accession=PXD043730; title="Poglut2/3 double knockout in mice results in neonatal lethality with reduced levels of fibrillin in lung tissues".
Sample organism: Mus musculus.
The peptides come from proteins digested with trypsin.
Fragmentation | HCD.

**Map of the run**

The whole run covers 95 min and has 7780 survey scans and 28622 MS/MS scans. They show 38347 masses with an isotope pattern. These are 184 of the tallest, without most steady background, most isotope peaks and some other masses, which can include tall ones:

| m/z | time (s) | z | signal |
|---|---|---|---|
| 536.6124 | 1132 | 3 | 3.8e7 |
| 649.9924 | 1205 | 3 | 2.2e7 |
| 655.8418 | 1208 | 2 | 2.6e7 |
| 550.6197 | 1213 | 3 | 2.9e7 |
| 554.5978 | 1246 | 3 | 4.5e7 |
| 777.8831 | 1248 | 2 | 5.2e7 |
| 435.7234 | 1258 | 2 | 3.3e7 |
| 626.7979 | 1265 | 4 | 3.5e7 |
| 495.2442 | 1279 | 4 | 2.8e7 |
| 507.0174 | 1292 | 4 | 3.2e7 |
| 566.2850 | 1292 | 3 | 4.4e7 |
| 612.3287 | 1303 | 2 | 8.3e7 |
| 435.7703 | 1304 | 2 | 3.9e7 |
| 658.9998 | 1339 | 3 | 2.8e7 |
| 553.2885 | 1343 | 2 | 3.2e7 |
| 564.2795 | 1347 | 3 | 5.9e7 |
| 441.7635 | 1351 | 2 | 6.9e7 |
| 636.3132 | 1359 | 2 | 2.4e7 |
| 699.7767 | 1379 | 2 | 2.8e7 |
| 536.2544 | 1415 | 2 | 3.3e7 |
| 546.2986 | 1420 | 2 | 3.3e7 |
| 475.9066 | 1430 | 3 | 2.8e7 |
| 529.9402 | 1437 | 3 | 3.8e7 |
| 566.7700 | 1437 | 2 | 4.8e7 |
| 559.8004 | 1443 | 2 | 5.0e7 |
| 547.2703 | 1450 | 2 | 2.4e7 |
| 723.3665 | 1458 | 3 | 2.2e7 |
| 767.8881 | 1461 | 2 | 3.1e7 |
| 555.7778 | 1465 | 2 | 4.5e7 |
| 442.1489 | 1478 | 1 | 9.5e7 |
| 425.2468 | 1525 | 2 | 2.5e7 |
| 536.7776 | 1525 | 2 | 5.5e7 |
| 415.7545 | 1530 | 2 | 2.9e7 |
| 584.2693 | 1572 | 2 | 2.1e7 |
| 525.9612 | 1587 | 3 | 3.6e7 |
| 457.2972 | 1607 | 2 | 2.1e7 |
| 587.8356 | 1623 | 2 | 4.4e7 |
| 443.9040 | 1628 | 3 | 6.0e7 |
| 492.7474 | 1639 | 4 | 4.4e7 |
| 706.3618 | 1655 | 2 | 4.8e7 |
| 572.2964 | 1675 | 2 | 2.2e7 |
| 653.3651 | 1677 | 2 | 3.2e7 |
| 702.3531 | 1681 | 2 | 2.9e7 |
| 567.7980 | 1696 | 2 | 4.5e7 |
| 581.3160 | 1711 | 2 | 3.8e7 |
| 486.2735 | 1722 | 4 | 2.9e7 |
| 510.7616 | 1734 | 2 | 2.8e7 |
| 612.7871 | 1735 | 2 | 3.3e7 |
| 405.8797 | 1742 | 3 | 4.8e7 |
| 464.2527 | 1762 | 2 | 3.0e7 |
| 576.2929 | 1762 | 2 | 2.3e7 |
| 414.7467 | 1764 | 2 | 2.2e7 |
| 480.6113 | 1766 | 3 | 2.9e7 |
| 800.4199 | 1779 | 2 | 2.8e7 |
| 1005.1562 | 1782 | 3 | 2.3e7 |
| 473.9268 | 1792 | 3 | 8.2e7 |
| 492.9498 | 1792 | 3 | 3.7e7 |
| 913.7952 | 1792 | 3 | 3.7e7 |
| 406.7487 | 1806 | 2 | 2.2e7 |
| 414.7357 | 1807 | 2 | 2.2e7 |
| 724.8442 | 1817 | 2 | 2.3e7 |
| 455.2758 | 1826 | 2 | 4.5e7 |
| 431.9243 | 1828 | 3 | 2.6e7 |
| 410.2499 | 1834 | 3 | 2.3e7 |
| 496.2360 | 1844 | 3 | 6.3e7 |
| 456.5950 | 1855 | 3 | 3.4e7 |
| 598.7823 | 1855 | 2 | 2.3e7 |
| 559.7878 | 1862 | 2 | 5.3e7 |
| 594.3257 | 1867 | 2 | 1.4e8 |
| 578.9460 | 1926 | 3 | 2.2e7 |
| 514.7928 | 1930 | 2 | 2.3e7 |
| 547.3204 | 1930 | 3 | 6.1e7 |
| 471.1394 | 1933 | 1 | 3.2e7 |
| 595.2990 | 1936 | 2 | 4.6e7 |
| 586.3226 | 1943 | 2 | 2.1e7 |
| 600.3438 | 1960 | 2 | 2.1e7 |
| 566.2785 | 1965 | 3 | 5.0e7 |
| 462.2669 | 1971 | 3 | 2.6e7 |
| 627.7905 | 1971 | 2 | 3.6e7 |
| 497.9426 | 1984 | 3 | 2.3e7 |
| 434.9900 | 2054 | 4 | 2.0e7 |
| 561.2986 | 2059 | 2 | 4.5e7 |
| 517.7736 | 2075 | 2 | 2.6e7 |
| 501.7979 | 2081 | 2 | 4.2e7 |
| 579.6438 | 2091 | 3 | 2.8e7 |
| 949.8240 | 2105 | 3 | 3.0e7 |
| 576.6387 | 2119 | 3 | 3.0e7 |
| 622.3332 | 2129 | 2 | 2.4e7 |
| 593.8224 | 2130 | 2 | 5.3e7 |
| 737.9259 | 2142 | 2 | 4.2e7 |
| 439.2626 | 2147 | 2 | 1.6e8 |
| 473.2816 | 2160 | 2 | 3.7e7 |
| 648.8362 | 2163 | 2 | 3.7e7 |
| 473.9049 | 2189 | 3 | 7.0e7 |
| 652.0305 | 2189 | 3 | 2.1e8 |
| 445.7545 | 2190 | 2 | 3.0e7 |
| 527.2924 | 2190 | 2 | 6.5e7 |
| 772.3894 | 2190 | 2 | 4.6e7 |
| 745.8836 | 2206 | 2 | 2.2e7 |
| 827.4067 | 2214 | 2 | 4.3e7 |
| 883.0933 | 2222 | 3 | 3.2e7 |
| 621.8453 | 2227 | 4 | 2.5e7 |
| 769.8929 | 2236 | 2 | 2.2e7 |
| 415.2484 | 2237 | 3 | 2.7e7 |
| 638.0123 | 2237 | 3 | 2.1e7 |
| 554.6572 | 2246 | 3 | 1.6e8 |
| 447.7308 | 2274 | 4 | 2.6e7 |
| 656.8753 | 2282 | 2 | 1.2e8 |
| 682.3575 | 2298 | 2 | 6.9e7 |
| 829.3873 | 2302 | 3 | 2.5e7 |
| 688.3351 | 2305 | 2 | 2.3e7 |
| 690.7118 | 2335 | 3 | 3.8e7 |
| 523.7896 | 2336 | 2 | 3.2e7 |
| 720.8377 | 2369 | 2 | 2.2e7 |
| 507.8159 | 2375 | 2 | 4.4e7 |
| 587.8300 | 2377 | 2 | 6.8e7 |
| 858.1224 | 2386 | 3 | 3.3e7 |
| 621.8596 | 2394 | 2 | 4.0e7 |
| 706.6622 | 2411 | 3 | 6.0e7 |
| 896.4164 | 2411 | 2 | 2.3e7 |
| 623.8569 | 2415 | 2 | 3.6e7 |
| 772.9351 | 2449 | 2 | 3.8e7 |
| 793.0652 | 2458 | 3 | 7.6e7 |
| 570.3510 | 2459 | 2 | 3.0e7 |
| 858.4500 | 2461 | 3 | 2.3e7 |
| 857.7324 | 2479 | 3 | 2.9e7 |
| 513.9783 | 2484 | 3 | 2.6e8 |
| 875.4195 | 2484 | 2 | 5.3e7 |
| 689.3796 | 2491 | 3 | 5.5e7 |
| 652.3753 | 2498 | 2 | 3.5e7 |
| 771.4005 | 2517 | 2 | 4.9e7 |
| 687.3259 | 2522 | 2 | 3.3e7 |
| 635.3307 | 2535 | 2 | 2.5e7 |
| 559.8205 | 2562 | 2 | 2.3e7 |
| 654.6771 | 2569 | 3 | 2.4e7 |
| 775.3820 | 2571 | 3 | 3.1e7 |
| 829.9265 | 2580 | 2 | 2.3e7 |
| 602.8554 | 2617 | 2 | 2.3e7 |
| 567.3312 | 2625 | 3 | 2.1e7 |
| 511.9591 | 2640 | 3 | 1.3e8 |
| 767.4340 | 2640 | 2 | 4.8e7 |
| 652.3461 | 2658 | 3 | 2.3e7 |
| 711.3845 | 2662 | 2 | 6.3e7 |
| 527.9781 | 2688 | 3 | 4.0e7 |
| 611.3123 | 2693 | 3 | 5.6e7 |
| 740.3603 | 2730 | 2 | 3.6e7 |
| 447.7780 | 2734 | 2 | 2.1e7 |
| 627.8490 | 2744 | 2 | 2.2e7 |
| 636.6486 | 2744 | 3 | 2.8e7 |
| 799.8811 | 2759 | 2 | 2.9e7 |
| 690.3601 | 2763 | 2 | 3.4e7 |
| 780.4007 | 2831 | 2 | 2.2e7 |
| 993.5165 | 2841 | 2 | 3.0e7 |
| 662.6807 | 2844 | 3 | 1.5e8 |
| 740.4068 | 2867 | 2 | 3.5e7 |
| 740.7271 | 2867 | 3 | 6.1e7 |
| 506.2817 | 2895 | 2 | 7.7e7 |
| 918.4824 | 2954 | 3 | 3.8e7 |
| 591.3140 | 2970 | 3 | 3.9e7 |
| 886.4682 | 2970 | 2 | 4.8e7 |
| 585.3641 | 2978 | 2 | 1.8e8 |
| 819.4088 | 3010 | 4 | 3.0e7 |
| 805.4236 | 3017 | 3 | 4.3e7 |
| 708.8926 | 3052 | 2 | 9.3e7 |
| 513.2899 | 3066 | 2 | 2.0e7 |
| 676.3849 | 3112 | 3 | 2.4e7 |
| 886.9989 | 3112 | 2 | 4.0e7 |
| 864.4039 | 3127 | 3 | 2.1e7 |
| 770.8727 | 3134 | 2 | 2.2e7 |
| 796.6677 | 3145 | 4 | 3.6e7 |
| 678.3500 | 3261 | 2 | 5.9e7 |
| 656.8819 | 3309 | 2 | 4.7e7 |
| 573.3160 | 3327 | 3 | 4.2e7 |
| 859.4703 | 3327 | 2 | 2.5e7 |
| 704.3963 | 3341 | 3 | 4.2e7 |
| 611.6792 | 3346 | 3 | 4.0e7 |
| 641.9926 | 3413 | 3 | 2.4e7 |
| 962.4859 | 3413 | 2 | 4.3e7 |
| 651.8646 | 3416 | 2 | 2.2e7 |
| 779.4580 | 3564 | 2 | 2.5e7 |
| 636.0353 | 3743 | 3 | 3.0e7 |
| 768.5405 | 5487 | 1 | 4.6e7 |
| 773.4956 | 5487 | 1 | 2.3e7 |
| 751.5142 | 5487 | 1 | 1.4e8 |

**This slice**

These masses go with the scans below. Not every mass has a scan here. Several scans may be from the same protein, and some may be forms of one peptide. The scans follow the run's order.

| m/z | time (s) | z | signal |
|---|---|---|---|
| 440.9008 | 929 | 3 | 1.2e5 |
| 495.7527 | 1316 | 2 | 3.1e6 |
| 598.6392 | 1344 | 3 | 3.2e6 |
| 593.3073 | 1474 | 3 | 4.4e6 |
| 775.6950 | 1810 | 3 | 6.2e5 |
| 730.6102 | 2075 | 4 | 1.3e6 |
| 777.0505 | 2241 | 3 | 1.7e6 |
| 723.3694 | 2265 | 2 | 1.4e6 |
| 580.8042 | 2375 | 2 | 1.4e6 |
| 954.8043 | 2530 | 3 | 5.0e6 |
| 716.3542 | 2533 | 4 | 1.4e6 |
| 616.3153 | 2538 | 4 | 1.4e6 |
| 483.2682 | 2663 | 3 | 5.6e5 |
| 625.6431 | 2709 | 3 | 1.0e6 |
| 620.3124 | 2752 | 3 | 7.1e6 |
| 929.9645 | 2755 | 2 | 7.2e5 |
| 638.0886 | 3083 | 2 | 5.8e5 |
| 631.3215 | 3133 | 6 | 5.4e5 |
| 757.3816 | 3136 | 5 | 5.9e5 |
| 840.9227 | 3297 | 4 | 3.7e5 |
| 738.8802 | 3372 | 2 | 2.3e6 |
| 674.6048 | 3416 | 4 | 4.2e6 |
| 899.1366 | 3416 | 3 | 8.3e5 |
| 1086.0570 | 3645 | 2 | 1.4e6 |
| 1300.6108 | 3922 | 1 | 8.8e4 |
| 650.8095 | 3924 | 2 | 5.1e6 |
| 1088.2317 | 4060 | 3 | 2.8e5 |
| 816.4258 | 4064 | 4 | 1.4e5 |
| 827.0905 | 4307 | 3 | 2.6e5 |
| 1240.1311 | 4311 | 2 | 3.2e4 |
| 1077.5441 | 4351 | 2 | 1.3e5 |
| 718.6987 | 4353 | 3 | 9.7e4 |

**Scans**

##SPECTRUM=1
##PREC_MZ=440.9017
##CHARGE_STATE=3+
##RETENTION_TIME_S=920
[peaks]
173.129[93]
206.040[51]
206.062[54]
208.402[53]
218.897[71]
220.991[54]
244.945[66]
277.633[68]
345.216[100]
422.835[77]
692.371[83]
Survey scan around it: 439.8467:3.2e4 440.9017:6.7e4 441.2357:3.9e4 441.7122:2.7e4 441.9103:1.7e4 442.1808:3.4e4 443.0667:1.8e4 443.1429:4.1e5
Matched peaks:
- 345.22: y3
- 692.37: y6
Peptide: VSKDAQLSM(ox)PTK, probability 60%

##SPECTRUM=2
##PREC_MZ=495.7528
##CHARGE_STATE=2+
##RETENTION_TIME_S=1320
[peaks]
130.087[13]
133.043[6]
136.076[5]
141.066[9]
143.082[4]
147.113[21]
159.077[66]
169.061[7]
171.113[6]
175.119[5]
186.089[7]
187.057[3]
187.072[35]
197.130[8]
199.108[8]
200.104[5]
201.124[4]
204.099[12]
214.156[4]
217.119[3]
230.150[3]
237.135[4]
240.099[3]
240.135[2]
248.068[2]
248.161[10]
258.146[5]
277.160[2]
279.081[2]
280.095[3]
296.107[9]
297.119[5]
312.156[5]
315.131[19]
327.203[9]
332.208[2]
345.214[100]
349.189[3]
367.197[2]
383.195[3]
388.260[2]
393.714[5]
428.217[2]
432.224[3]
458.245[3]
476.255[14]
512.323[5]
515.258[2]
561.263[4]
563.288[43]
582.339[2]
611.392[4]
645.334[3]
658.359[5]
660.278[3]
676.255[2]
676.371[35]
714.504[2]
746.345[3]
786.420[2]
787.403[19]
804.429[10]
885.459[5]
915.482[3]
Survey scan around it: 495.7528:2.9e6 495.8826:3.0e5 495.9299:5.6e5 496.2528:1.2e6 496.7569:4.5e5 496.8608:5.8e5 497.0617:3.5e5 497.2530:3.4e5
Matched peaks:
- 147.11: y1
- 248.16: y2
- 345.21: y3
- 476.26: y4
- 563.29: y5
- 676.37: y6
- 804.43: y7
- 187.07: b2
- 315.13: b3
- 428.22: b4
- 130.09: y1-NH3
- 230.15: y2-H2O
- 327.20: y3-H2O
- 458.25: y4-H2O
- 658.36: y6-H2O
- 786.42: y7-H2O
- 787.40: y7-NH3
- 393.71: y7-H2O++
- 169.06: b2-H2O
- 297.12: b3-H2O
- 159.08: a2
- 171.11: internal-PT-CO
- 199.11: internal-PT
- 200.10: internal-AQ
- 201.12: internal-LS
Peptide: DAQLSMPTK, probability 99%

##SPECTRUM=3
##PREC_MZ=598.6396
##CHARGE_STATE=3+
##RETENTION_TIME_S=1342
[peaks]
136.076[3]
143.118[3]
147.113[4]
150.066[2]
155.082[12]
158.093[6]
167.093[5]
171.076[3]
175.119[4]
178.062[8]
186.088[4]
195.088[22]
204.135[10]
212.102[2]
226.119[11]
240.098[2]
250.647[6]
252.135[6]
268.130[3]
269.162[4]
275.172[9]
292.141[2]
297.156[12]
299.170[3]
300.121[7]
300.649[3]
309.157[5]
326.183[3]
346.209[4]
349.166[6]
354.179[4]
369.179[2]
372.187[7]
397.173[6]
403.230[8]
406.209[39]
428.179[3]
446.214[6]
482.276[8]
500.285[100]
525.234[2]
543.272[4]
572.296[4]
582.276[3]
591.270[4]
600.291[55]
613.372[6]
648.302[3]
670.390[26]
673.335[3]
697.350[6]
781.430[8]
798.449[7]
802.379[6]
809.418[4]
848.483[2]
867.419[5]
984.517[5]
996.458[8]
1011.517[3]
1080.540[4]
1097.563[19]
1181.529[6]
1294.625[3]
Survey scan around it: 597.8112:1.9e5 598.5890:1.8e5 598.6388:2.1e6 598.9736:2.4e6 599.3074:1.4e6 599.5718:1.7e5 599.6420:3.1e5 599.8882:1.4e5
Matched peaks: none
Peptide: unassigned

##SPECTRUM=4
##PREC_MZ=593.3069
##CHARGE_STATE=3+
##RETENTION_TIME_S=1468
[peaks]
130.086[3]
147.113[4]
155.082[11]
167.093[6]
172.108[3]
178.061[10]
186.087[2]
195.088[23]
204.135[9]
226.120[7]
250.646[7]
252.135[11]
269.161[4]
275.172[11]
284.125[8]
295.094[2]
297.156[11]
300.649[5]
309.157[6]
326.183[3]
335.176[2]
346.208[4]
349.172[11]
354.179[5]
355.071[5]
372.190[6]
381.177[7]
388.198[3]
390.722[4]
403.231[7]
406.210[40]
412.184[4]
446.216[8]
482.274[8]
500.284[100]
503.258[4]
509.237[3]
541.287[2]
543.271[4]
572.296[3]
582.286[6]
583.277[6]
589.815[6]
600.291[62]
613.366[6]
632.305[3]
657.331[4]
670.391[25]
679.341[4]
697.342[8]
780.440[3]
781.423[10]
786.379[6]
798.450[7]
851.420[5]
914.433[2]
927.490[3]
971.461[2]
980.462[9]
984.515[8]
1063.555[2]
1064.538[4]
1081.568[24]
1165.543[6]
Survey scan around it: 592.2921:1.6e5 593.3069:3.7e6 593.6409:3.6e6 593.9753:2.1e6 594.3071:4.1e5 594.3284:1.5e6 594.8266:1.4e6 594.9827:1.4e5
Matched peaks:
- 147.11: y1
- 204.14: y2
- 275.17: y3
- 346.21: y4
- 403.23: y5
- 500.28: y6
- 250.65: y6++
- 613.37: y7
- 670.39: y8
- 798.45: y9
- 927.49: y10
- 984.52: y11
- 1081.57: y12
- 541.29: y12++
- 589.82: y13++
- 195.09: b2
- 446.22: b5
- 543.27: b6
- 600.29: b7
- 300.65: b7++
- 697.34: b8
- 349.17: b8++
- 851.42: b10
- 980.46: b11
- 1165.54: b13
- 583.28: b13++
- 130.09: y1-NH3
- 781.42: y9-NH3
- 1063.56: y12-H2O
- 1064.54: y12-NH3
- 582.29: b7-H2O
- 167.09: a2
- 572.30: a7
- 155.08: internal-PG
- 186.09: internal-QG
- 226.12: internal-PGA
- 252.14: internal-PGP
- 284.13: internal-PGE
- 297.16: internal-PGAA
- 309.16: internal-GPPG
- 354.18: internal-PGAAG
- 381.18: internal-PPGE
- 406.21: internal-PGPPG
- 412.18: internal-PGEQ
- 509.24: internal-PPGEQ
Peptide: GHPGPPGPPGEQGLPGAAGK, probability 99%

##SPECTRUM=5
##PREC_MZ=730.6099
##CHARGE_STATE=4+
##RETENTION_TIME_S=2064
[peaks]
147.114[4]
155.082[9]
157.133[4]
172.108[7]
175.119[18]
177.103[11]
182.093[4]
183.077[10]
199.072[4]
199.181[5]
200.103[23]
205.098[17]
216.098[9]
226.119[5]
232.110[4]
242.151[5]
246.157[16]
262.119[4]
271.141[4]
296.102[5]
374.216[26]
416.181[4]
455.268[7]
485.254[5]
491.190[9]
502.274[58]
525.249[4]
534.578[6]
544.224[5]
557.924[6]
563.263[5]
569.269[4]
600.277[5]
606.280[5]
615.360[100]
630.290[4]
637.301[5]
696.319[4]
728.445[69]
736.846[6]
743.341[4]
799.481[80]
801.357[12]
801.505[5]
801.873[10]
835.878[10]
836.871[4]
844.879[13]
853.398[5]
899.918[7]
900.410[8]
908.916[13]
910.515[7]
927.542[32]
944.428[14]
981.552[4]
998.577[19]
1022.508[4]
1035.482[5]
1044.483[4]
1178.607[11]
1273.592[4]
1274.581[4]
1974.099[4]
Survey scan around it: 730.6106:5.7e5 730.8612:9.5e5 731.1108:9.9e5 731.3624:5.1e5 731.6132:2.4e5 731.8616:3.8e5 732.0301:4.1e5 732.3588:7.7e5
Matched peaks: none
Peptide: no reliable match

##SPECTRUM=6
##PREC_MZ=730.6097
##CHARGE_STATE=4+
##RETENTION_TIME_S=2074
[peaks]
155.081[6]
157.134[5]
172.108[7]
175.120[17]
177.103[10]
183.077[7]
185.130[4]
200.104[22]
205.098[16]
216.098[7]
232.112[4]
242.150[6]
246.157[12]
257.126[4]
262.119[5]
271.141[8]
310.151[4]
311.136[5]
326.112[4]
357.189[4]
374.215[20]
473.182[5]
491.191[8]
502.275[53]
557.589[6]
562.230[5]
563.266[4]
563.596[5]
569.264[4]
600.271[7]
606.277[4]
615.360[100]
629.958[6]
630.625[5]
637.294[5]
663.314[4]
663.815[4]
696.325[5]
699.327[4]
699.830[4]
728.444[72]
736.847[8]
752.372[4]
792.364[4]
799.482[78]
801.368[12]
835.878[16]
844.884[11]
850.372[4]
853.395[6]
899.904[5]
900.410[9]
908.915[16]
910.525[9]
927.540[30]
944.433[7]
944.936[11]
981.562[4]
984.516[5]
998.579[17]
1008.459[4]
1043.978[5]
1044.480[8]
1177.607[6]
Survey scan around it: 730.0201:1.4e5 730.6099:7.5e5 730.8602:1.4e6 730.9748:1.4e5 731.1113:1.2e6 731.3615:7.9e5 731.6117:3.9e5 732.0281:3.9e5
Matched peaks: none
Peptide: unknown

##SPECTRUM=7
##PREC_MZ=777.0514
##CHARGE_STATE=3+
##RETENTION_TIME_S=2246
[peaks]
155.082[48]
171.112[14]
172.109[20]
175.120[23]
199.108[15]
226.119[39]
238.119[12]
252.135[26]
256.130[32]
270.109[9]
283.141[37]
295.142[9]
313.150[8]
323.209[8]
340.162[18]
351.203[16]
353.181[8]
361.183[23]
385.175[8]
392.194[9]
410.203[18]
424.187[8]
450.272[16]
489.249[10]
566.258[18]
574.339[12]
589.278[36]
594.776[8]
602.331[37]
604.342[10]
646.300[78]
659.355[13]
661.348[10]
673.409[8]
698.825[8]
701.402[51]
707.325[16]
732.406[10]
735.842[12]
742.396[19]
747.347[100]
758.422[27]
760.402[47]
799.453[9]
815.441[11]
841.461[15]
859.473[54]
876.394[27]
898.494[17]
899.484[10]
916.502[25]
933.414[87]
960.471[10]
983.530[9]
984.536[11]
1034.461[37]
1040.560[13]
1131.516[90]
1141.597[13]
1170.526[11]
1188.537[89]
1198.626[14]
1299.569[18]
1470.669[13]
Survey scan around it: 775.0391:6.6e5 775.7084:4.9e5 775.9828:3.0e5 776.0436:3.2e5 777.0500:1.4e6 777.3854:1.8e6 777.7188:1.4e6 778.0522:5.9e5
Matched peaks:
- 175.12: y1
- 361.18: y3
- 589.28: y5
- 295.14: y5++
- 646.30: y6
- 747.35: y7
- 876.39: y8
- 933.41: y9
- 1034.46: y10
- 1131.52: y11
- 566.26: y11++
- 1188.54: y12
- 594.78: y12++
- 707.33: y14++
- 1470.67: y15
- 735.84: y15++
- 960.47: y20++
- 256.13: b3
- 353.18: b4
- 410.20: b5
- 760.40: b9
- 859.47: b10
- 916.50: b11
- 1141.60: b13
- 1198.63: b14
- 1170.53: y12-H2O
- 1299.57: y13-NH3
- 698.83: y14-NH3++
- 238.12: b3-H2O
- 392.19: b5-H2O
- 489.25: b6-H2O
- 742.40: b9-H2O
- 841.46: b10-H2O
- 898.49: b11-H2O
- 732.41: a9
- 155.08: internal-GP
- 171.11: internal-PT-CO
- 199.11: internal-PT
- 226.12: internal-PQ
- 252.14: internal-GPP
- 283.14: internal-GPQ
- 313.15: internal-GPTG
- 340.16: internal-GPQG
- 351.20: internal-PPGV
- 385.18: internal-PTGE
- 450.27: internal-PPGVV
Peptide: TGPPGPPGVVGPQGPTGETGPMGER, probability 99%

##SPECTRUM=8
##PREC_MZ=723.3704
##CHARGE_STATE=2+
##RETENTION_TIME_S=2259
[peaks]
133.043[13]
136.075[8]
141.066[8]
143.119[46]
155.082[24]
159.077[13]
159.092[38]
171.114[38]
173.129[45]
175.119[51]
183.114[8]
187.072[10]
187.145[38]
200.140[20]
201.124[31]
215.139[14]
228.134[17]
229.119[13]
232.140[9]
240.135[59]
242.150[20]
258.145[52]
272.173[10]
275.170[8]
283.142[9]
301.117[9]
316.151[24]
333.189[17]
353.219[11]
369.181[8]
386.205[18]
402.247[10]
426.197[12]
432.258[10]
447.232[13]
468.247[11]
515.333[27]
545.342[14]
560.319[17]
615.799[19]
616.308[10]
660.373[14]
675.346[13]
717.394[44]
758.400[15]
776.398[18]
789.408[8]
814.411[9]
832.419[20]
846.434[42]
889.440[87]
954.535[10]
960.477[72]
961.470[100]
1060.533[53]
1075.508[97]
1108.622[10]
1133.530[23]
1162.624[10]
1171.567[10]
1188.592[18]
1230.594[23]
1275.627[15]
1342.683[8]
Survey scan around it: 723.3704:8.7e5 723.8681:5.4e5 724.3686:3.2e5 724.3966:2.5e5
Matched peaks:
- 175.12: y1
- 402.25: y3
- 515.33: y4
- 717.39: y6
- 832.42: y7
- 889.44: y8
- 960.48: y9
- 1075.51: y10
- 1188.59: y11
- 1275.63: y12
- 171.11: b2
- 258.15: b3
- 814.41: y7-H2O
- 1171.57: y11-NH3
- 240.14: b3-H2O
- 353.22: b4-H2O
- 468.25: b5-H2O
- 143.12: a2
- 159.08: internal-DA-CO
- 173.13: internal-LS-CO
- 183.11: internal-LS-H2O
- 187.07: internal-DA
- 200.14: internal-QV-CO
- 201.12: internal-LS
- 228.13: internal-QV
- 229.12: internal-LD
- 242.15: internal-LQ
- 316.15: internal-SLD
Peptide: GLSLDAGDSDLQVR, probability 99%
Probable co-eluting peptide: GSIQVDGEDLVTGR (2+), giving y2 232.14, y3 333.19, b4 386.21, y4 432.26, y5 545.34, y6 660.37, y7 789.41, y8 846.43, y10 1060.53

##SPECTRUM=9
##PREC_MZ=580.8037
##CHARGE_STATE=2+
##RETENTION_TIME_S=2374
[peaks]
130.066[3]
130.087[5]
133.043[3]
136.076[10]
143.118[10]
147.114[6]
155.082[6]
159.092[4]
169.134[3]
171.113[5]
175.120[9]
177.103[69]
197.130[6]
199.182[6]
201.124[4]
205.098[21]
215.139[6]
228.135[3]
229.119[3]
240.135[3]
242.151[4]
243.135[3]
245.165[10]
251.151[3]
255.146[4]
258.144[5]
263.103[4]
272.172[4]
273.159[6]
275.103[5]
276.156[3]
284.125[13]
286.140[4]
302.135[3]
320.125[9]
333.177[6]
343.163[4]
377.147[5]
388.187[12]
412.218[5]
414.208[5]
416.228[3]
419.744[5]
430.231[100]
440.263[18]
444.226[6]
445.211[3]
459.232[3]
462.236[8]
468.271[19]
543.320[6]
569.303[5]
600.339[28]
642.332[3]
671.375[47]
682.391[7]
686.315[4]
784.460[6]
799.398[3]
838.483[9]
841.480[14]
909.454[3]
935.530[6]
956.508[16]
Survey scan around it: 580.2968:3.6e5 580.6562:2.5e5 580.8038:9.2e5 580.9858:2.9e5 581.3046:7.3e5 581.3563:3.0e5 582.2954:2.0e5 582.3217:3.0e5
Matched peaks:
- 147.11: y1
- 276.16: y2
- 333.18: y3
- 430.23: y4
- 543.32: y5
- 600.34: y6
- 671.38: y7
- 784.46: y8
- 841.48: y9
- 956.51: y10
- 205.10: b2
- 320.13: b3
- 377.15: b4
- 130.09: y1-NH3
- 258.14: y2-H2O
- 412.22: y4-H2O
- 177.10: a2
- 143.12: internal-GL-CO
- 155.08: internal-PG
- 171.11: internal-GL
- 242.15: internal-GLA
- 263.10: internal-FD
- 284.13: internal-PGE
- 286.14: internal-DGL
Peptide: GFDGLAGLPGEK, probability 99%

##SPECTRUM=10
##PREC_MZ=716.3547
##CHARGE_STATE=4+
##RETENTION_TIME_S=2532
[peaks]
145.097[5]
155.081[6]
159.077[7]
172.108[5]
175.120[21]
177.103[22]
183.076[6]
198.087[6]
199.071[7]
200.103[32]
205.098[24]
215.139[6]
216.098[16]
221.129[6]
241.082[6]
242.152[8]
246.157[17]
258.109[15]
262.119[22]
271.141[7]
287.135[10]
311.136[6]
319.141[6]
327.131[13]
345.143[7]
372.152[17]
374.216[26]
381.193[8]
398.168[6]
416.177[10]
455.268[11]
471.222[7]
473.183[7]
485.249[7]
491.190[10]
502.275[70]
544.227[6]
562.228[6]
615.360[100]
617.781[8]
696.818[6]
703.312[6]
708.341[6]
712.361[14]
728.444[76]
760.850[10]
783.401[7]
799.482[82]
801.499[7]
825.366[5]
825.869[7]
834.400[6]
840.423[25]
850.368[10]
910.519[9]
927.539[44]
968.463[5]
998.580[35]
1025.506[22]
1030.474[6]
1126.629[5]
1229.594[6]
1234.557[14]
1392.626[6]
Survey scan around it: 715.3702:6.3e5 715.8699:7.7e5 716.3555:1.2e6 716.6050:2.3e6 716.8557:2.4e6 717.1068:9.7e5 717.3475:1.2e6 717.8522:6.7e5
Matched peaks:
- 175.12: y1
- 246.16: y2
- 374.22: y3
- 502.28: y4
- 615.36: y5
- 728.44: y6
- 799.48: y7
- 927.54: y8
- 998.58: y9
- 1126.63: y10
- 205.10: b2
- 262.12: b3
- 319.14: b4
- 491.19: b6
- 562.23: b7
- 1234.56: b14
- 617.78: b14++
- 1392.63: b16
- 696.82: b16++
- 760.85: b17++
- 825.37: b18++
- 485.25: y4-NH3
- 910.52: y8-NH3
- 473.18: b6-H2O
- 177.10: a2
- 155.08: internal-GP
- 159.08: internal-SA
- 172.11: internal-AQ-CO
- 198.09: internal-SQ-H2O
- 200.10: internal-AQ
- 216.10: internal-SQ
- 242.15: internal-LQ
- 258.11: internal-QE
- 271.14: internal-AQA
- 287.14: internal-SAQ
- 327.13: internal-QES-H2O
- 345.14: internal-QES
- 416.18: internal-SAQE
- 825.87: b18++ 13C
Peptide: FGGGGDAGSKGPM(ox)VSAQESQAQAILQQAR, probability 99%
Probable co-eluting peptide: GFGFGQGAGALVHSE (2+), giving y3 372.15, y4 471.22, y7 712.36, y8 783.40, y9 840.42, y11 1025.51, y13 1229.59

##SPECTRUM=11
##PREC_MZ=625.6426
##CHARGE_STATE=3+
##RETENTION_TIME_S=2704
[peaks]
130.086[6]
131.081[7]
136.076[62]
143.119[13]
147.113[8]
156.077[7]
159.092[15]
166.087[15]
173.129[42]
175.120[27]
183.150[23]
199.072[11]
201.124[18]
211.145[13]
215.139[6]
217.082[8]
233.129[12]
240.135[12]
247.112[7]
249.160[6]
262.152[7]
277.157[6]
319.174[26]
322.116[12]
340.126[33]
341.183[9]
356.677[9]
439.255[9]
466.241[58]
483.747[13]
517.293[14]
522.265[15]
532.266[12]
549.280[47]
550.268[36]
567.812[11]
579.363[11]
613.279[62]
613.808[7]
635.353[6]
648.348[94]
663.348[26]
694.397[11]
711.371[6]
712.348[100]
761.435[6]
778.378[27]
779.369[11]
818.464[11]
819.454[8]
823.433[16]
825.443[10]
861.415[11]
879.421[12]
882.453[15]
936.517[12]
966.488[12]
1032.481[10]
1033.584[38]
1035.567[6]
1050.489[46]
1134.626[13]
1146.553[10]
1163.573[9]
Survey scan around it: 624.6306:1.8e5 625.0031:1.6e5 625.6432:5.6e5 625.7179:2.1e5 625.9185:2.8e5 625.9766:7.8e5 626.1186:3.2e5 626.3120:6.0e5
Matched peaks:
- 175.12: y1
- 262.15: y2
- 319.17: y3
- 466.24: y4
- 613.28: y5
- 712.35: y6
- 356.68: y6++
- 882.45: y8
- 549.28: y10++
- 340.13: b3
- 550.27: b5
- 663.35: b6
- 778.38: b7
- 879.42: b8
- 1050.49: b10
- 1163.57: b11
- 648.35: y6-CH4SO
- 761.44: y7-CH4SO
- 322.12: b3-H2O
- 861.42: b8-H2O
- 1032.48: b10-H2O
- 1146.55: b11-NH3
- 522.27: a5
- 635.35: a6
- 183.15: internal-PI-CO
- 199.07: internal-DT-H2O
- 211.15: internal-PI
- 217.08: internal-DT
- 247.11: internal-VM(ox)
- 439.26: internal-PIID
Peptide: SDHPIIDTNGIVM(ox)FGSR, probability 99%

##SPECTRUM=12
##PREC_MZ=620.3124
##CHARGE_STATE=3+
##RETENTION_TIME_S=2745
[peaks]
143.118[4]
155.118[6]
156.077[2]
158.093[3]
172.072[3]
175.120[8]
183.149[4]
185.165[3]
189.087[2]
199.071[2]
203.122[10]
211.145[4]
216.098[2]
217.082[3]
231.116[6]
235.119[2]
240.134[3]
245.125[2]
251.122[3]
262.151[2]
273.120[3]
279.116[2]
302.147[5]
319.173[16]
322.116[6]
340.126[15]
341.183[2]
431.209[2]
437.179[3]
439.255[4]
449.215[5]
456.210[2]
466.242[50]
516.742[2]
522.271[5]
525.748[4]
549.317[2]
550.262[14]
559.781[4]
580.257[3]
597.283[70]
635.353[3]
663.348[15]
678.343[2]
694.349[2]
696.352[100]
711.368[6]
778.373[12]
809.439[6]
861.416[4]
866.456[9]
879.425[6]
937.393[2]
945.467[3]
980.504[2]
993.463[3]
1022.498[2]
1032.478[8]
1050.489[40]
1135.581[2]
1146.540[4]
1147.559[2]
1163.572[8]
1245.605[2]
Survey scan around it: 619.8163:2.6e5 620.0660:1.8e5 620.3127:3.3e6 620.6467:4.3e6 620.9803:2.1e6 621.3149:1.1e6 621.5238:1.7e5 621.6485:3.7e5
Against scan 11, the neutral mass is about 15.99 Da lighter. The peaks in common include scan 11's b7, b8, b10, b11, y1, y2, y3 and y4. Shifted by that mass: that scan's y5 to 597.28, y6 to 696.35, y8 to 866.46.
Matched peaks:
- 175.12: y1
- 262.15: y2
- 319.17: y3
- 466.24: y4
- 597.28: y5
- 696.35: y6
- 809.44: y7
- 866.46: y8
- 980.50: y9
- 340.13: b3
- 437.18: b4
- 550.26: b5
- 663.35: b6
- 778.37: b7
- 879.43: b8
- 993.46: b9
- 1050.49: b10
- 525.75: b10++
- 1163.57: b11
- 158.09: y1-NH3
- 245.13: y2-NH3
- 302.15: y3-NH3
- 449.22: y4-NH3
- 580.26: y5-NH3
- 678.34: y6-H2O
- 322.12: b3-H2O
- 861.42: b8-H2O
- 431.21: b8-H2O++
- 1032.48: b10-H2O
- 516.74: b10-H2O++
- 1146.54: b11-NH3
- 1245.61: b12-NH3
- 522.27: a5
- 635.35: a6
- 1022.50: a10
- 1135.58: a11
- 172.07: internal-NG
- 183.15: internal-PI-CO
- 189.09: internal-DT-CO
- 199.07: internal-DT-H2O
- 203.12: internal-VM-CO
- 211.15: internal-PI
- 216.10: internal-TN
- 217.08: internal-DT
- 231.12: internal-VM
- 235.12: internal-HP
- 251.12: internal-MF-CO
- 273.12: internal-TNG
- 279.12: internal-MF
- 439.26: internal-PIID
Peptide: SDHPIIDTNGIVMFGSR, probability 99%

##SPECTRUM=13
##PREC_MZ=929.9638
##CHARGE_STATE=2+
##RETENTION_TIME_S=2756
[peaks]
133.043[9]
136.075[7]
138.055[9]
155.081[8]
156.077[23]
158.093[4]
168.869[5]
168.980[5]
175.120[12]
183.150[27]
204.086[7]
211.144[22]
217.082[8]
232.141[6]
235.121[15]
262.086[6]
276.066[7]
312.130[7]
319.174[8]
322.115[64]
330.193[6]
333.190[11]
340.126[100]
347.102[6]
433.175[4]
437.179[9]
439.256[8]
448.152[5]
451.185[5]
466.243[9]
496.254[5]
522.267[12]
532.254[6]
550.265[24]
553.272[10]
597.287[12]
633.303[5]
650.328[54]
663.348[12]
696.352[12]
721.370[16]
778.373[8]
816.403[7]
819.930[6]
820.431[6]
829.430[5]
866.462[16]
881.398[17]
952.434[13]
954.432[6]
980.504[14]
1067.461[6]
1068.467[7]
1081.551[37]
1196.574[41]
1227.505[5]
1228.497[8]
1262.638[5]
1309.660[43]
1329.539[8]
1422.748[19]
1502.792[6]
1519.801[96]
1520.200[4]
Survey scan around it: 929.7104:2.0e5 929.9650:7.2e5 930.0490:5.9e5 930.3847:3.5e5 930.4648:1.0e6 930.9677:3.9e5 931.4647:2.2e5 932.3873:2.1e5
Same neutral mass as scan 12, in a different charge state and at about the same time. Recurring here: that scan's b7, y1, y3, y4, y5, y6, y8 and y9.
Matched peaks:
- 175.12: y1
- 319.17: y3
- 466.24: y4
- 597.29: y5
- 696.35: y6
- 866.46: y8
- 980.50: y9
- 1081.55: y10
- 1196.57: y11
- 1309.66: y12
- 1422.75: y13
- 1519.80: y14
- 340.13: b3
- 437.18: b4
- 550.27: b5
- 663.35: b6
- 778.37: b7
- 1262.64: b12
- 158.09: y1-NH3
- 819.93: y15-H2O++
- 322.12: b3-H2O
- 532.25: b5-H2O
- 312.13: a3
- 522.27: a5
- 183.15: internal-PI-CO
- 211.14: internal-PI
- 217.08: internal-DT
- 235.12: internal-HP
- 439.26: internal-PIID
- 820.43: y15-H2O++ 13C
Peptide: SDHPIIDTNGIVMFGSR, probability 99%

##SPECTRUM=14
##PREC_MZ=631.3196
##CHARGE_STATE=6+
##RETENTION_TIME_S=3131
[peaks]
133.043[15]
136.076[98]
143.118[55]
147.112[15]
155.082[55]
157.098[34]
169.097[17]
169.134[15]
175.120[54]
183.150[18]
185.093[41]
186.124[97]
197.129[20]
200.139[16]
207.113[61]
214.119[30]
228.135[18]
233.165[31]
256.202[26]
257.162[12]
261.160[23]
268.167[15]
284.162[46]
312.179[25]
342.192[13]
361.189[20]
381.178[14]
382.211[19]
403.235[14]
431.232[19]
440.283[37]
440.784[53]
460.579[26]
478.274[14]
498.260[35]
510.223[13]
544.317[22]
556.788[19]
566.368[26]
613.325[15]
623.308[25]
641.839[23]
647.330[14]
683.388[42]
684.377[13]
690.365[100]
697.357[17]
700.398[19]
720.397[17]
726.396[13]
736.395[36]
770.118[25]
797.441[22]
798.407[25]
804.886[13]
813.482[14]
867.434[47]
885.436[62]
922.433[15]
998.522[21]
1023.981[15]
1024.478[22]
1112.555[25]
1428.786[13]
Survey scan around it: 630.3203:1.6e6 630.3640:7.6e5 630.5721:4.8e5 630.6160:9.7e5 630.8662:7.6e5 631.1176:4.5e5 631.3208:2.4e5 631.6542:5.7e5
Matched peaks:
- 175.12: y1
- 312.18: y2
- 498.26: y3
- 342.19: y5++
- 798.41: y6
- 885.44: y7
- 998.52: y8
- 1112.56: y9
- 556.79: y9++
- 613.33: y10++
- 641.84: y11++
- 690.37: y12++
- 460.58: y12+++
- 185.09: b2
- 284.16: b3
- 431.23: b4
- 544.32: b5
- 1023.98: b18++
- 867.43: y7-H2O
- 804.89: b15-NH3++
- 157.10: a2
- 403.24: a4
- 155.08: internal-PG
- 169.13: internal-PV-CO
- 186.12: internal-GK
- 197.13: internal-PV
- 200.14: internal-IN-CO
- 228.14: internal-IN
- 233.17: internal-FL-CO
- 261.16: internal-FL
- 268.17: internal-PGI
- 381.18: internal-PGPE
- 382.21: internal-PGIN
- 510.22: internal-PGPEE
- 136.08: immonium Y
- 1024.48: b18++ 13C
Peptide: SPVFLYEDHTGKPGPEEYPLFPGINLSDGKWHR, probability 99%

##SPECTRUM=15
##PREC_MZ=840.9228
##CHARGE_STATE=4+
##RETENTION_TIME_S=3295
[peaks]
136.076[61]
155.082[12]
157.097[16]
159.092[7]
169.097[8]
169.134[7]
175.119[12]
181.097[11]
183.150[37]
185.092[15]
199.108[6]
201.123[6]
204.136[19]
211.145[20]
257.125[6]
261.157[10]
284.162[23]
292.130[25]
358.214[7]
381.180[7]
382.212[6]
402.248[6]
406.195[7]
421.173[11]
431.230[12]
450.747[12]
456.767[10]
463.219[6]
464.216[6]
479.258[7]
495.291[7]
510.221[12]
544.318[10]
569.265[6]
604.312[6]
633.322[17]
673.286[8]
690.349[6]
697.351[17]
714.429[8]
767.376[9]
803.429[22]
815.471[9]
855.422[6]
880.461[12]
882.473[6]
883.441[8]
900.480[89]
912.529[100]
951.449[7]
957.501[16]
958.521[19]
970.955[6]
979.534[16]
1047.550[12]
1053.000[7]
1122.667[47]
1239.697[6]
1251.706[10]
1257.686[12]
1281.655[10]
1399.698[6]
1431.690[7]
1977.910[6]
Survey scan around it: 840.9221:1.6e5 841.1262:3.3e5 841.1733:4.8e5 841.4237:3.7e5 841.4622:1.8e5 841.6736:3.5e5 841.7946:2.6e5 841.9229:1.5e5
Matched peaks:
- 204.14: y2
- 406.20: y4
- 633.32: y6
- 803.43: y8
- 900.48: y9
- 450.75: y9++
- 1047.55: y10
- 1257.69: y12
- 185.09: b2
- 284.16: b3
- 431.23: b4
- 544.32: b5
- 951.45: b8
- 1431.69: b12
- 970.96: b17++
- 882.47: y9-H2O
- 157.10: a2
- 358.21: internal-PLF
- 381.18: internal-PGPE
- 382.21: internal-PGIN
- 495.29: internal-PGINL
- 510.22: internal-PGPEE
- 673.29: internal-PGPEEY
- 136.08: immonium Y
Peptide: SPVFLYEDHTGK(cam)PGPEEYPLFPGINLSDGK, probability 25% or SPVFLYEDH(cam)TGKPGPEEYPLFPGINLSDGK, probability 15%
These differ only in where the modification sits.

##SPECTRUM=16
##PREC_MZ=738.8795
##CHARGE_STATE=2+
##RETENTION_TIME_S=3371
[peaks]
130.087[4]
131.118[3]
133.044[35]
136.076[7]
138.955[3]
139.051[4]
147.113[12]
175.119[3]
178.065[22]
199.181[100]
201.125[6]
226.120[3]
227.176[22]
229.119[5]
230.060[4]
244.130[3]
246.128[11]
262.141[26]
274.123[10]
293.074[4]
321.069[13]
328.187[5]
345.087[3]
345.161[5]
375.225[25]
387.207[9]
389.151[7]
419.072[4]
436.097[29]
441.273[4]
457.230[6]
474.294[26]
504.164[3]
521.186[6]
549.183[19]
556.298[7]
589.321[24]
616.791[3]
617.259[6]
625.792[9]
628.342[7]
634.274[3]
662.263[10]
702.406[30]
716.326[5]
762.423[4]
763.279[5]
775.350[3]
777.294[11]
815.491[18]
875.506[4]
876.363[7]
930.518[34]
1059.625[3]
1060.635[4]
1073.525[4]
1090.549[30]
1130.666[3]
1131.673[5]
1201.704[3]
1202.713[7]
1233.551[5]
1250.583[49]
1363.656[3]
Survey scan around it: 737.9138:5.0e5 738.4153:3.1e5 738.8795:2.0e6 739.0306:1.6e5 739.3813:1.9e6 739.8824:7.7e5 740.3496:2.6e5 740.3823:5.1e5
Matched peaks:
- 147.11: y1
- 262.14: y2
- 375.23: y3
- 474.29: y4
- 589.32: y5
- 702.41: y6
- 815.49: y7
- 930.52: y8
- 1090.55: y9
- 1250.58: y10
- 625.79: y10++
- 1363.66: y11
- 227.18: b2
- 387.21: b3
- 662.26: b5
- 775.35: b6
- 130.09: y1-NH3
- 244.13: y2-H2O
- 1073.53: y9-NH3
- 1233.55: y10-NH3
- 616.79: y10-H2O++
- 199.18: a2
- 634.27: a5
- 201.13: internal-DI-CO
- 229.12: internal-DI
- 246.13: internal-IC(cam)-CO
- 274.12: internal-IC(cam)
- 293.07: internal-C(cam)C(cam)-CO
- 321.07: internal-C(cam)C(cam)
- 328.19: internal-LDV
- 389.15: internal-C(cam)DI
- 436.10: internal-C(cam)C(cam)D
- 441.27: internal-ILDV
- 457.23: internal-DILD
- 549.18: internal-IC(cam)C(cam)D
- 133.04: immonium C(cam)
Peptide: LIC(cam)C(cam)DILDVLDK, probability 99%

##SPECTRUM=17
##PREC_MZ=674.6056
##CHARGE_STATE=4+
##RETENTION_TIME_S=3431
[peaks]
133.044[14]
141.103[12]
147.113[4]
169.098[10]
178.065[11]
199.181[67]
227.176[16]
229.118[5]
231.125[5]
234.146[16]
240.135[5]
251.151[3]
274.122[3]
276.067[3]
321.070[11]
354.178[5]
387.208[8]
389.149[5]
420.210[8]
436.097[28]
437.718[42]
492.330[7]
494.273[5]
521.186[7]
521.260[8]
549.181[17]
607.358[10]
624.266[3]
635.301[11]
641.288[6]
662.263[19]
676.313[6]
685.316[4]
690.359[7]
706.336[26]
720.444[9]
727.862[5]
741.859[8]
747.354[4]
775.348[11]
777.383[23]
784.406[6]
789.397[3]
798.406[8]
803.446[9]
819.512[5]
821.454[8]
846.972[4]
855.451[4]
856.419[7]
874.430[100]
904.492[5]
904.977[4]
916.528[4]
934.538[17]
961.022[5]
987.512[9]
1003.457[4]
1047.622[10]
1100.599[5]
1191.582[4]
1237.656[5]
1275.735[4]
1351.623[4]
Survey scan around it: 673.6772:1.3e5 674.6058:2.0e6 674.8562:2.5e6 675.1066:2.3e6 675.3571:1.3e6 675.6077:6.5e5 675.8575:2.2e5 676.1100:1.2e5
Compared with scan 16, the neutral mass is about 1218.65 Da heavier. Shared peaks include that scan's b2, b3, b5, b6 and y1.
Matched peaks:
- 147.11: y1
- 234.15: y2
- 420.21: y4
- 521.26: y5
- 635.30: y6
- 706.34: y7
- 777.38: y8
- 874.43: y9
- 437.72: y9++
- 987.51: y10
- 1100.60: y11
- 1237.66: y12
- 846.97: y16++
- 904.49: y17++
- 961.02: y18++
- 227.18: b2
- 387.21: b3
- 662.26: b5
- 775.35: b6
- 1003.46: b8
- 798.41: b13++
- 856.42: y9-H2O
- 789.40: b13-H2O++
- 199.18: a2
- 747.35: a6
- 141.10: internal-PA-CO
- 169.10: internal-PA
- 229.12: internal-DI
- 240.14: internal-PAA
- 251.15: internal-HL
- 274.12: internal-IC(cam)
- 276.07: internal-C(cam)D
- 321.07: internal-C(cam)C(cam)
- 354.18: internal-PAAN
- 389.15: internal-C(cam)DI
- 436.10: internal-C(cam)C(cam)D
- 492.33: internal-KHLI
- 494.27: internal-LDKH
- 549.18: internal-IC(cam)C(cam)D
- 133.04: immonium C(cam)
Peptide: LIC(cam)C(cam)DILDVLDKHLIPAANTGESK, probability 99%

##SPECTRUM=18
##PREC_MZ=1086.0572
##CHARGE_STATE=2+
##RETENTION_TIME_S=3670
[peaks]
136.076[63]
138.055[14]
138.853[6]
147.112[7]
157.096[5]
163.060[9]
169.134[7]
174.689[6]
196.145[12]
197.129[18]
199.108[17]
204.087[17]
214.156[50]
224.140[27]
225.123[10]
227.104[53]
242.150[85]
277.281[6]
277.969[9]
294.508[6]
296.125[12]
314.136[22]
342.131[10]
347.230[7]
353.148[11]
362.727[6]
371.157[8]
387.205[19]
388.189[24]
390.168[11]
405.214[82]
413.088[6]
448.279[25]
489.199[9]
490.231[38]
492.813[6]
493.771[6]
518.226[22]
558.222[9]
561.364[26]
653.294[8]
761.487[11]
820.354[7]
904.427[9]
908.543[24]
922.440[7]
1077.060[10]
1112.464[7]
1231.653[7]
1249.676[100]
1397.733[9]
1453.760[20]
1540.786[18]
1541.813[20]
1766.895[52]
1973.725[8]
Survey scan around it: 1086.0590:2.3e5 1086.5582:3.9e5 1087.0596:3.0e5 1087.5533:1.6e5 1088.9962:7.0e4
Matched peaks:
- 147.11: y1
- 347.23: y3
- 448.28: y4
- 561.36: y5
- 761.49: y7
- 908.54: y8
- 1249.68: y11
- 1453.76: y13
- 1540.79: y14
- 1766.90: y16
- 242.15: b2
- 405.21: b3
- 922.44: b8
- 1231.65: y11-H2O
- 224.14: b2-H2O
- 225.12: b2-NH3
- 387.21: b3-H2O
- 388.19: b3-NH3
- 904.43: b8-H2O
- 214.16: a2
- 1077.06: p-H2O++
- 199.11: internal-PE-CO
- 227.10: internal-PE
- 296.13: internal-PES-H2O
- 314.14: internal-PES
- 342.13: internal-PED
- 371.16: internal-PESG
- 390.17: internal-YPE
- 489.20: internal-FPED
- 518.23: internal-PESGF
- 136.08: immonium Y
Peptide: QLYPESGFPEDFSILTTVK, probability 99%

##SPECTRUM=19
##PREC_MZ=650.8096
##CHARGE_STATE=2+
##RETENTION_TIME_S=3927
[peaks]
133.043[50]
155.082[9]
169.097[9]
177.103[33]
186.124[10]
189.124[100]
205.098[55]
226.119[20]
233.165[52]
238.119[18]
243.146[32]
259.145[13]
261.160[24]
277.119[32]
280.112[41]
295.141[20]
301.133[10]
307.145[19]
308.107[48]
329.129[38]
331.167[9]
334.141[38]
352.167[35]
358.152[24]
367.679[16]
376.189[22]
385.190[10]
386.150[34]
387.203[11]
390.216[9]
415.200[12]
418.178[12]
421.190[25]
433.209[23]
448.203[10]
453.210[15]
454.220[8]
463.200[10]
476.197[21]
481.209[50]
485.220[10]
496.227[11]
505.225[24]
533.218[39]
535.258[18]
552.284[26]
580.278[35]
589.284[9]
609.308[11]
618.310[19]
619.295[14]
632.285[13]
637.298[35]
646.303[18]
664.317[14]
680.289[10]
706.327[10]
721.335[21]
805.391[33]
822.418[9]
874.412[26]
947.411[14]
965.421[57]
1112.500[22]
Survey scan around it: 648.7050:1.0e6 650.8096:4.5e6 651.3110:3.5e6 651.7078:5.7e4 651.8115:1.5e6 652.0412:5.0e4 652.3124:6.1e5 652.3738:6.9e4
Matched peaks:
- 189.12: y2
- 496.23: y4
- 664.32: y6
- 721.34: y7
- 205.10: b2
- 352.17: b3
- 481.21: b4
- 580.28: b5
- 637.30: b6
- 805.39: b8
- 965.42: b9
- 1112.50: b10
- 463.20: b4-H2O
- 619.30: b6-H2O
- 947.41: b9-H2O
- 177.10: a2
- 552.28: a5
- 609.31: a6
- 226.12: internal-GPA
- 329.13: internal-PAC(cam)
- 334.14: internal-GFE
- 376.19: internal-FEV
- 386.15: internal-GPAC(cam)
- 421.19: internal-C(cam)FL
- 433.21: internal-GFEV
- 476.20: internal-PAC(cam)F
- 589.28: internal-PAC(cam)FL
- 133.04: immonium C(cam)
Peptide: FGFEVGPAC(cam)FLG, probability 99%

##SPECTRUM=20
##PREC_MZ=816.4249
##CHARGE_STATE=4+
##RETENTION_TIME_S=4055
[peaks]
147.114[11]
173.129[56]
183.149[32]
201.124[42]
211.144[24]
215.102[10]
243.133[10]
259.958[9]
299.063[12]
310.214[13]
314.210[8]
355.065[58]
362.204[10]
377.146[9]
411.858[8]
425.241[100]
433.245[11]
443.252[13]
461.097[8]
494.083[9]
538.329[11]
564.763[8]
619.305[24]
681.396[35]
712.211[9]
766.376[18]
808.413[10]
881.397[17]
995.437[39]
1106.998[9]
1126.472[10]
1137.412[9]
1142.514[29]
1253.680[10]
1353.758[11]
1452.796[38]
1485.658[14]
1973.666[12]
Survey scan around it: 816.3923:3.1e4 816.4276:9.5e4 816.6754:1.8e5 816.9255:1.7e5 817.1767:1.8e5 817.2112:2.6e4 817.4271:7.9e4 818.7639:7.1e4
Matched peaks:
- 147.11: y1
- 362.20: y3
- 433.25: y4
- 619.31: y6
- 766.38: y7
- 881.40: y8
- 995.44: y9
- 1142.51: y10
- 201.12: b2
- 314.21: b3
- 443.25: b4
- 1452.80: b13
- 425.24: b4-H2O
- 538.33: b5-H2O
- 173.13: a2
- 183.15: internal-PI-CO
- 211.14: internal-PI
- 215.10: internal-VD
- 243.13: internal-LE
- 310.21: internal-VPI
- 377.15: internal-FND
- 681.40: internal-PKVEQV
Peptide: TVLEIDTPKVEQVPIVDIMFNDFGEASQK, probability 90%

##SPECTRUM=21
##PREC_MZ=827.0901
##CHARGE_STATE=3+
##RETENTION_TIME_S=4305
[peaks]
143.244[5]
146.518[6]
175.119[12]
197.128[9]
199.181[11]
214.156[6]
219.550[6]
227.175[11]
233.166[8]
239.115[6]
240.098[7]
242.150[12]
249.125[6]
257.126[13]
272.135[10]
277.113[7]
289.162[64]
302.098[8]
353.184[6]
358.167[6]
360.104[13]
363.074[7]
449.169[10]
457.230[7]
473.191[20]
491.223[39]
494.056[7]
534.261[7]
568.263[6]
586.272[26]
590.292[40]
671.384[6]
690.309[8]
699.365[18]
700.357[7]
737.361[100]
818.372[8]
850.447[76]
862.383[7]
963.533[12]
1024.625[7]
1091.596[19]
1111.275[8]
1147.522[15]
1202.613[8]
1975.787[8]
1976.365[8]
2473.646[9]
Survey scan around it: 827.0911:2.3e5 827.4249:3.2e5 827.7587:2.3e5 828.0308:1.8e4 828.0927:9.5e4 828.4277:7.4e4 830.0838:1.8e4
Matched peaks:
- 175.12: y1
- 289.16: y2
- 491.22: y4
- 590.29: y5
- 737.36: y6
- 850.45: y7
- 963.53: y8
- 1091.60: y9
- 227.18: b2
- 457.23: b4
- 586.27: b5
- 699.37: b6
- 1147.52: b10
- 272.14: y2-NH3
- 1202.61: y10-NH3
- 568.26: b5-H2O
- 199.18: a2
- 214.16: internal-IQ-CO
- 242.15: internal-IQ
- 257.13: internal-QQ
- 302.10: internal-EGD
- 360.10: internal-DDE
- 449.17: internal-FEGD
- 473.19: internal-LDDE
Peptide: ILDDEIFEGDIQQLLFVSDNR, probability 99%

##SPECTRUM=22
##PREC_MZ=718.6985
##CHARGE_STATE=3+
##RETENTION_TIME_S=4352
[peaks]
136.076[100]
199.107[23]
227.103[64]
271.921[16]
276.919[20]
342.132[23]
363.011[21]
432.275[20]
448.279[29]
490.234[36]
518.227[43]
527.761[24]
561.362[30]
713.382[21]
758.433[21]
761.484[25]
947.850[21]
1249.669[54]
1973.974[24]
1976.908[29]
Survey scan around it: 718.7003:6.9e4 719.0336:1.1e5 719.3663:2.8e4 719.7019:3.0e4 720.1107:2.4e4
Compared with scan 18, the neutral mass is about 17.03 Da lighter. Shared peaks include that scan's y4, y5, y7 and y11.
Matched peaks:
- 448.28: y4
- 561.36: y5
- 761.48: y7
- 1249.67: y11
- 342.13: internal-PED
- 518.23: internal-PESGF
- 136.08: immonium Y
Peptide: (pyro)-QLYPESGFPEDFSILTTVK, probability 60%

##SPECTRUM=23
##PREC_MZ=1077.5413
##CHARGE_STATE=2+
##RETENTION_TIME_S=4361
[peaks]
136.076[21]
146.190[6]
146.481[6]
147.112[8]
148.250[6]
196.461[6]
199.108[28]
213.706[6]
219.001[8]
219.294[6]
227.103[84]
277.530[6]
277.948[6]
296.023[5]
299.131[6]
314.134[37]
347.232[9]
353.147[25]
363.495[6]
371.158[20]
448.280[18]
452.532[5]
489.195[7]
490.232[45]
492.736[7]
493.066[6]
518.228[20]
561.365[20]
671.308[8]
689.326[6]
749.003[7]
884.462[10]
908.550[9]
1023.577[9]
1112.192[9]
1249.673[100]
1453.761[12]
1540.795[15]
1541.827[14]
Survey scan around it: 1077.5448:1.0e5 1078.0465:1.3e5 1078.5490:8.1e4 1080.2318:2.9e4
Against scan 18, this peptide measures about 17.03 Da lighter. The peaks in common include scan 18's y1, y3, y4, y5, y8, y11, y13 and y14.
Matched peaks:
- 147.11: y1
- 347.23: y3
- 448.28: y4
- 561.37: y5
- 908.55: y8
- 1023.58: y9
- 1249.67: y11
- 1453.76: y13
- 1540.80: y14
- 371.16: b3-NH3
- 314.13: internal-PES
- 518.23: internal-PESGF
- 136.08: immonium Y
Peptide: (pyro)-QLYPESGFPEDFSILTTVK, probability 99%

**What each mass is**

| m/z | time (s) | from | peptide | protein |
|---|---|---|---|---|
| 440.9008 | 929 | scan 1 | VSKDAQLSM(ox)PTK (uncertain) | Col5a1, if the peptide is right |
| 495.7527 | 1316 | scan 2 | DAQLSMPTK | Col5a1 |
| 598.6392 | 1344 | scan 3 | not assigned | - |
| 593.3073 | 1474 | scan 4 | GHPGPPGPPGEQGLPGAAGK | Col5a1 (or a close relative) |
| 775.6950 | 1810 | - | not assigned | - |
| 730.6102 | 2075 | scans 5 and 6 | not assigned | - |
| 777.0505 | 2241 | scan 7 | TGPPGPPGVVGPQGPTGETGPMGER | Col5a1 |
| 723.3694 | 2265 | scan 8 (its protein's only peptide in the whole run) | GLSLDAGDSDLQVR | Chst14 (rests on one peptide) |
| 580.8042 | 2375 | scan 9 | GFDGLAGLPGEK | Col5a1 |
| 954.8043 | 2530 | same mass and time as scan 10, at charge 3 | FGGGGDAGSKGPM(ox)VSAQESQAQAILQQAR | Col5a1 |
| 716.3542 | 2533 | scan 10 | FGGGGDAGSKGPM(ox)VSAQESQAQAILQQAR | Col5a1 |
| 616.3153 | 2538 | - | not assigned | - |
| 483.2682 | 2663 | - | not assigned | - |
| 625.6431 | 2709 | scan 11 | SDHPIIDTNGIVM(ox)FGSR | Col5a1 |
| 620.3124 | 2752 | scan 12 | SDHPIIDTNGIVMFGSR | Col5a1 |
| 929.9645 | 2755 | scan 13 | SDHPIIDTNGIVMFGSR | Col5a1 |
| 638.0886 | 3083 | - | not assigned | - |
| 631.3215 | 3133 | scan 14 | SPVFLYEDHTGKPGPEEYPLFPGINLSDGKWHR | Col5a1 |
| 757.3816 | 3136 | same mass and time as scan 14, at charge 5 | SPVFLYEDHTGKPGPEEYPLFPGINLSDGKWHR | Col5a1 |
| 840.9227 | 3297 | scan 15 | SPVFLYEDHTGK(cam)PGPEEYPLFPGINLSDGK (only a guess) | Col5a1, if the peptide is right |
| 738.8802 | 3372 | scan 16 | LIC(cam)C(cam)DILDVLDK | Ywhae |
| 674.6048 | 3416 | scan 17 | LIC(cam)C(cam)DILDVLDKHLIPAANTGESK | Ywhae |
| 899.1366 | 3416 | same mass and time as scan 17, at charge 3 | LIC(cam)C(cam)DILDVLDKHLIPAANTGESK | Ywhae |
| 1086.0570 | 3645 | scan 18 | QLYPESGFPEDFSILTTVK | Col5a1 |
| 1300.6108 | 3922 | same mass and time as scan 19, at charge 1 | FGFEVGPAC(cam)FLG | Col5a1 (or a close relative) |
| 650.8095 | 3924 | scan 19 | FGFEVGPAC(cam)FLG | Col5a1 (or a close relative) |
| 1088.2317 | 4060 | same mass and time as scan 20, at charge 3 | TVLEIDTPKVEQVPIVDIMFNDFGEASQK | Col5a1 |
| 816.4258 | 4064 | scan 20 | TVLEIDTPKVEQVPIVDIMFNDFGEASQK | Col5a1 |
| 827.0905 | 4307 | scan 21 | ILDDEIFEGDIQQLLFVSDNR | Col5a1 |
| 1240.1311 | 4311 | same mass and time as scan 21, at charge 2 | ILDDEIFEGDIQQLLFVSDNR | Col5a1 |
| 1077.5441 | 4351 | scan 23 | (pyro)-QLYPESGFPEDFSILTTVK | Col5a1 |
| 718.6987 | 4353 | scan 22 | (pyro)-QLYPESGFPEDFSILTTVK (uncertain) | Col5a1, if the peptide is right |

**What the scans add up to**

- Scans 2, 4, 7, 9, 10, 11, 12, 13, 14, 18, 19, 20, 21 and 23: 11 peptides of Collagen alpha-1(V) chain (Col5a1, O88207). These scans cover residues 80-107, 135-167, 194-231, 526-554, 631-642, 990-1034 and 1798-1838 of its 1838 residues. 2 of the peptides could also come from a close relative. Scans 1, 15 and 22 may belong here too.
- Scans 16 and 17: 2 peptides of 14-3-3 protein epsilon (Ywhae, P62259). These scans cover residues 95-118 of its 255 residues.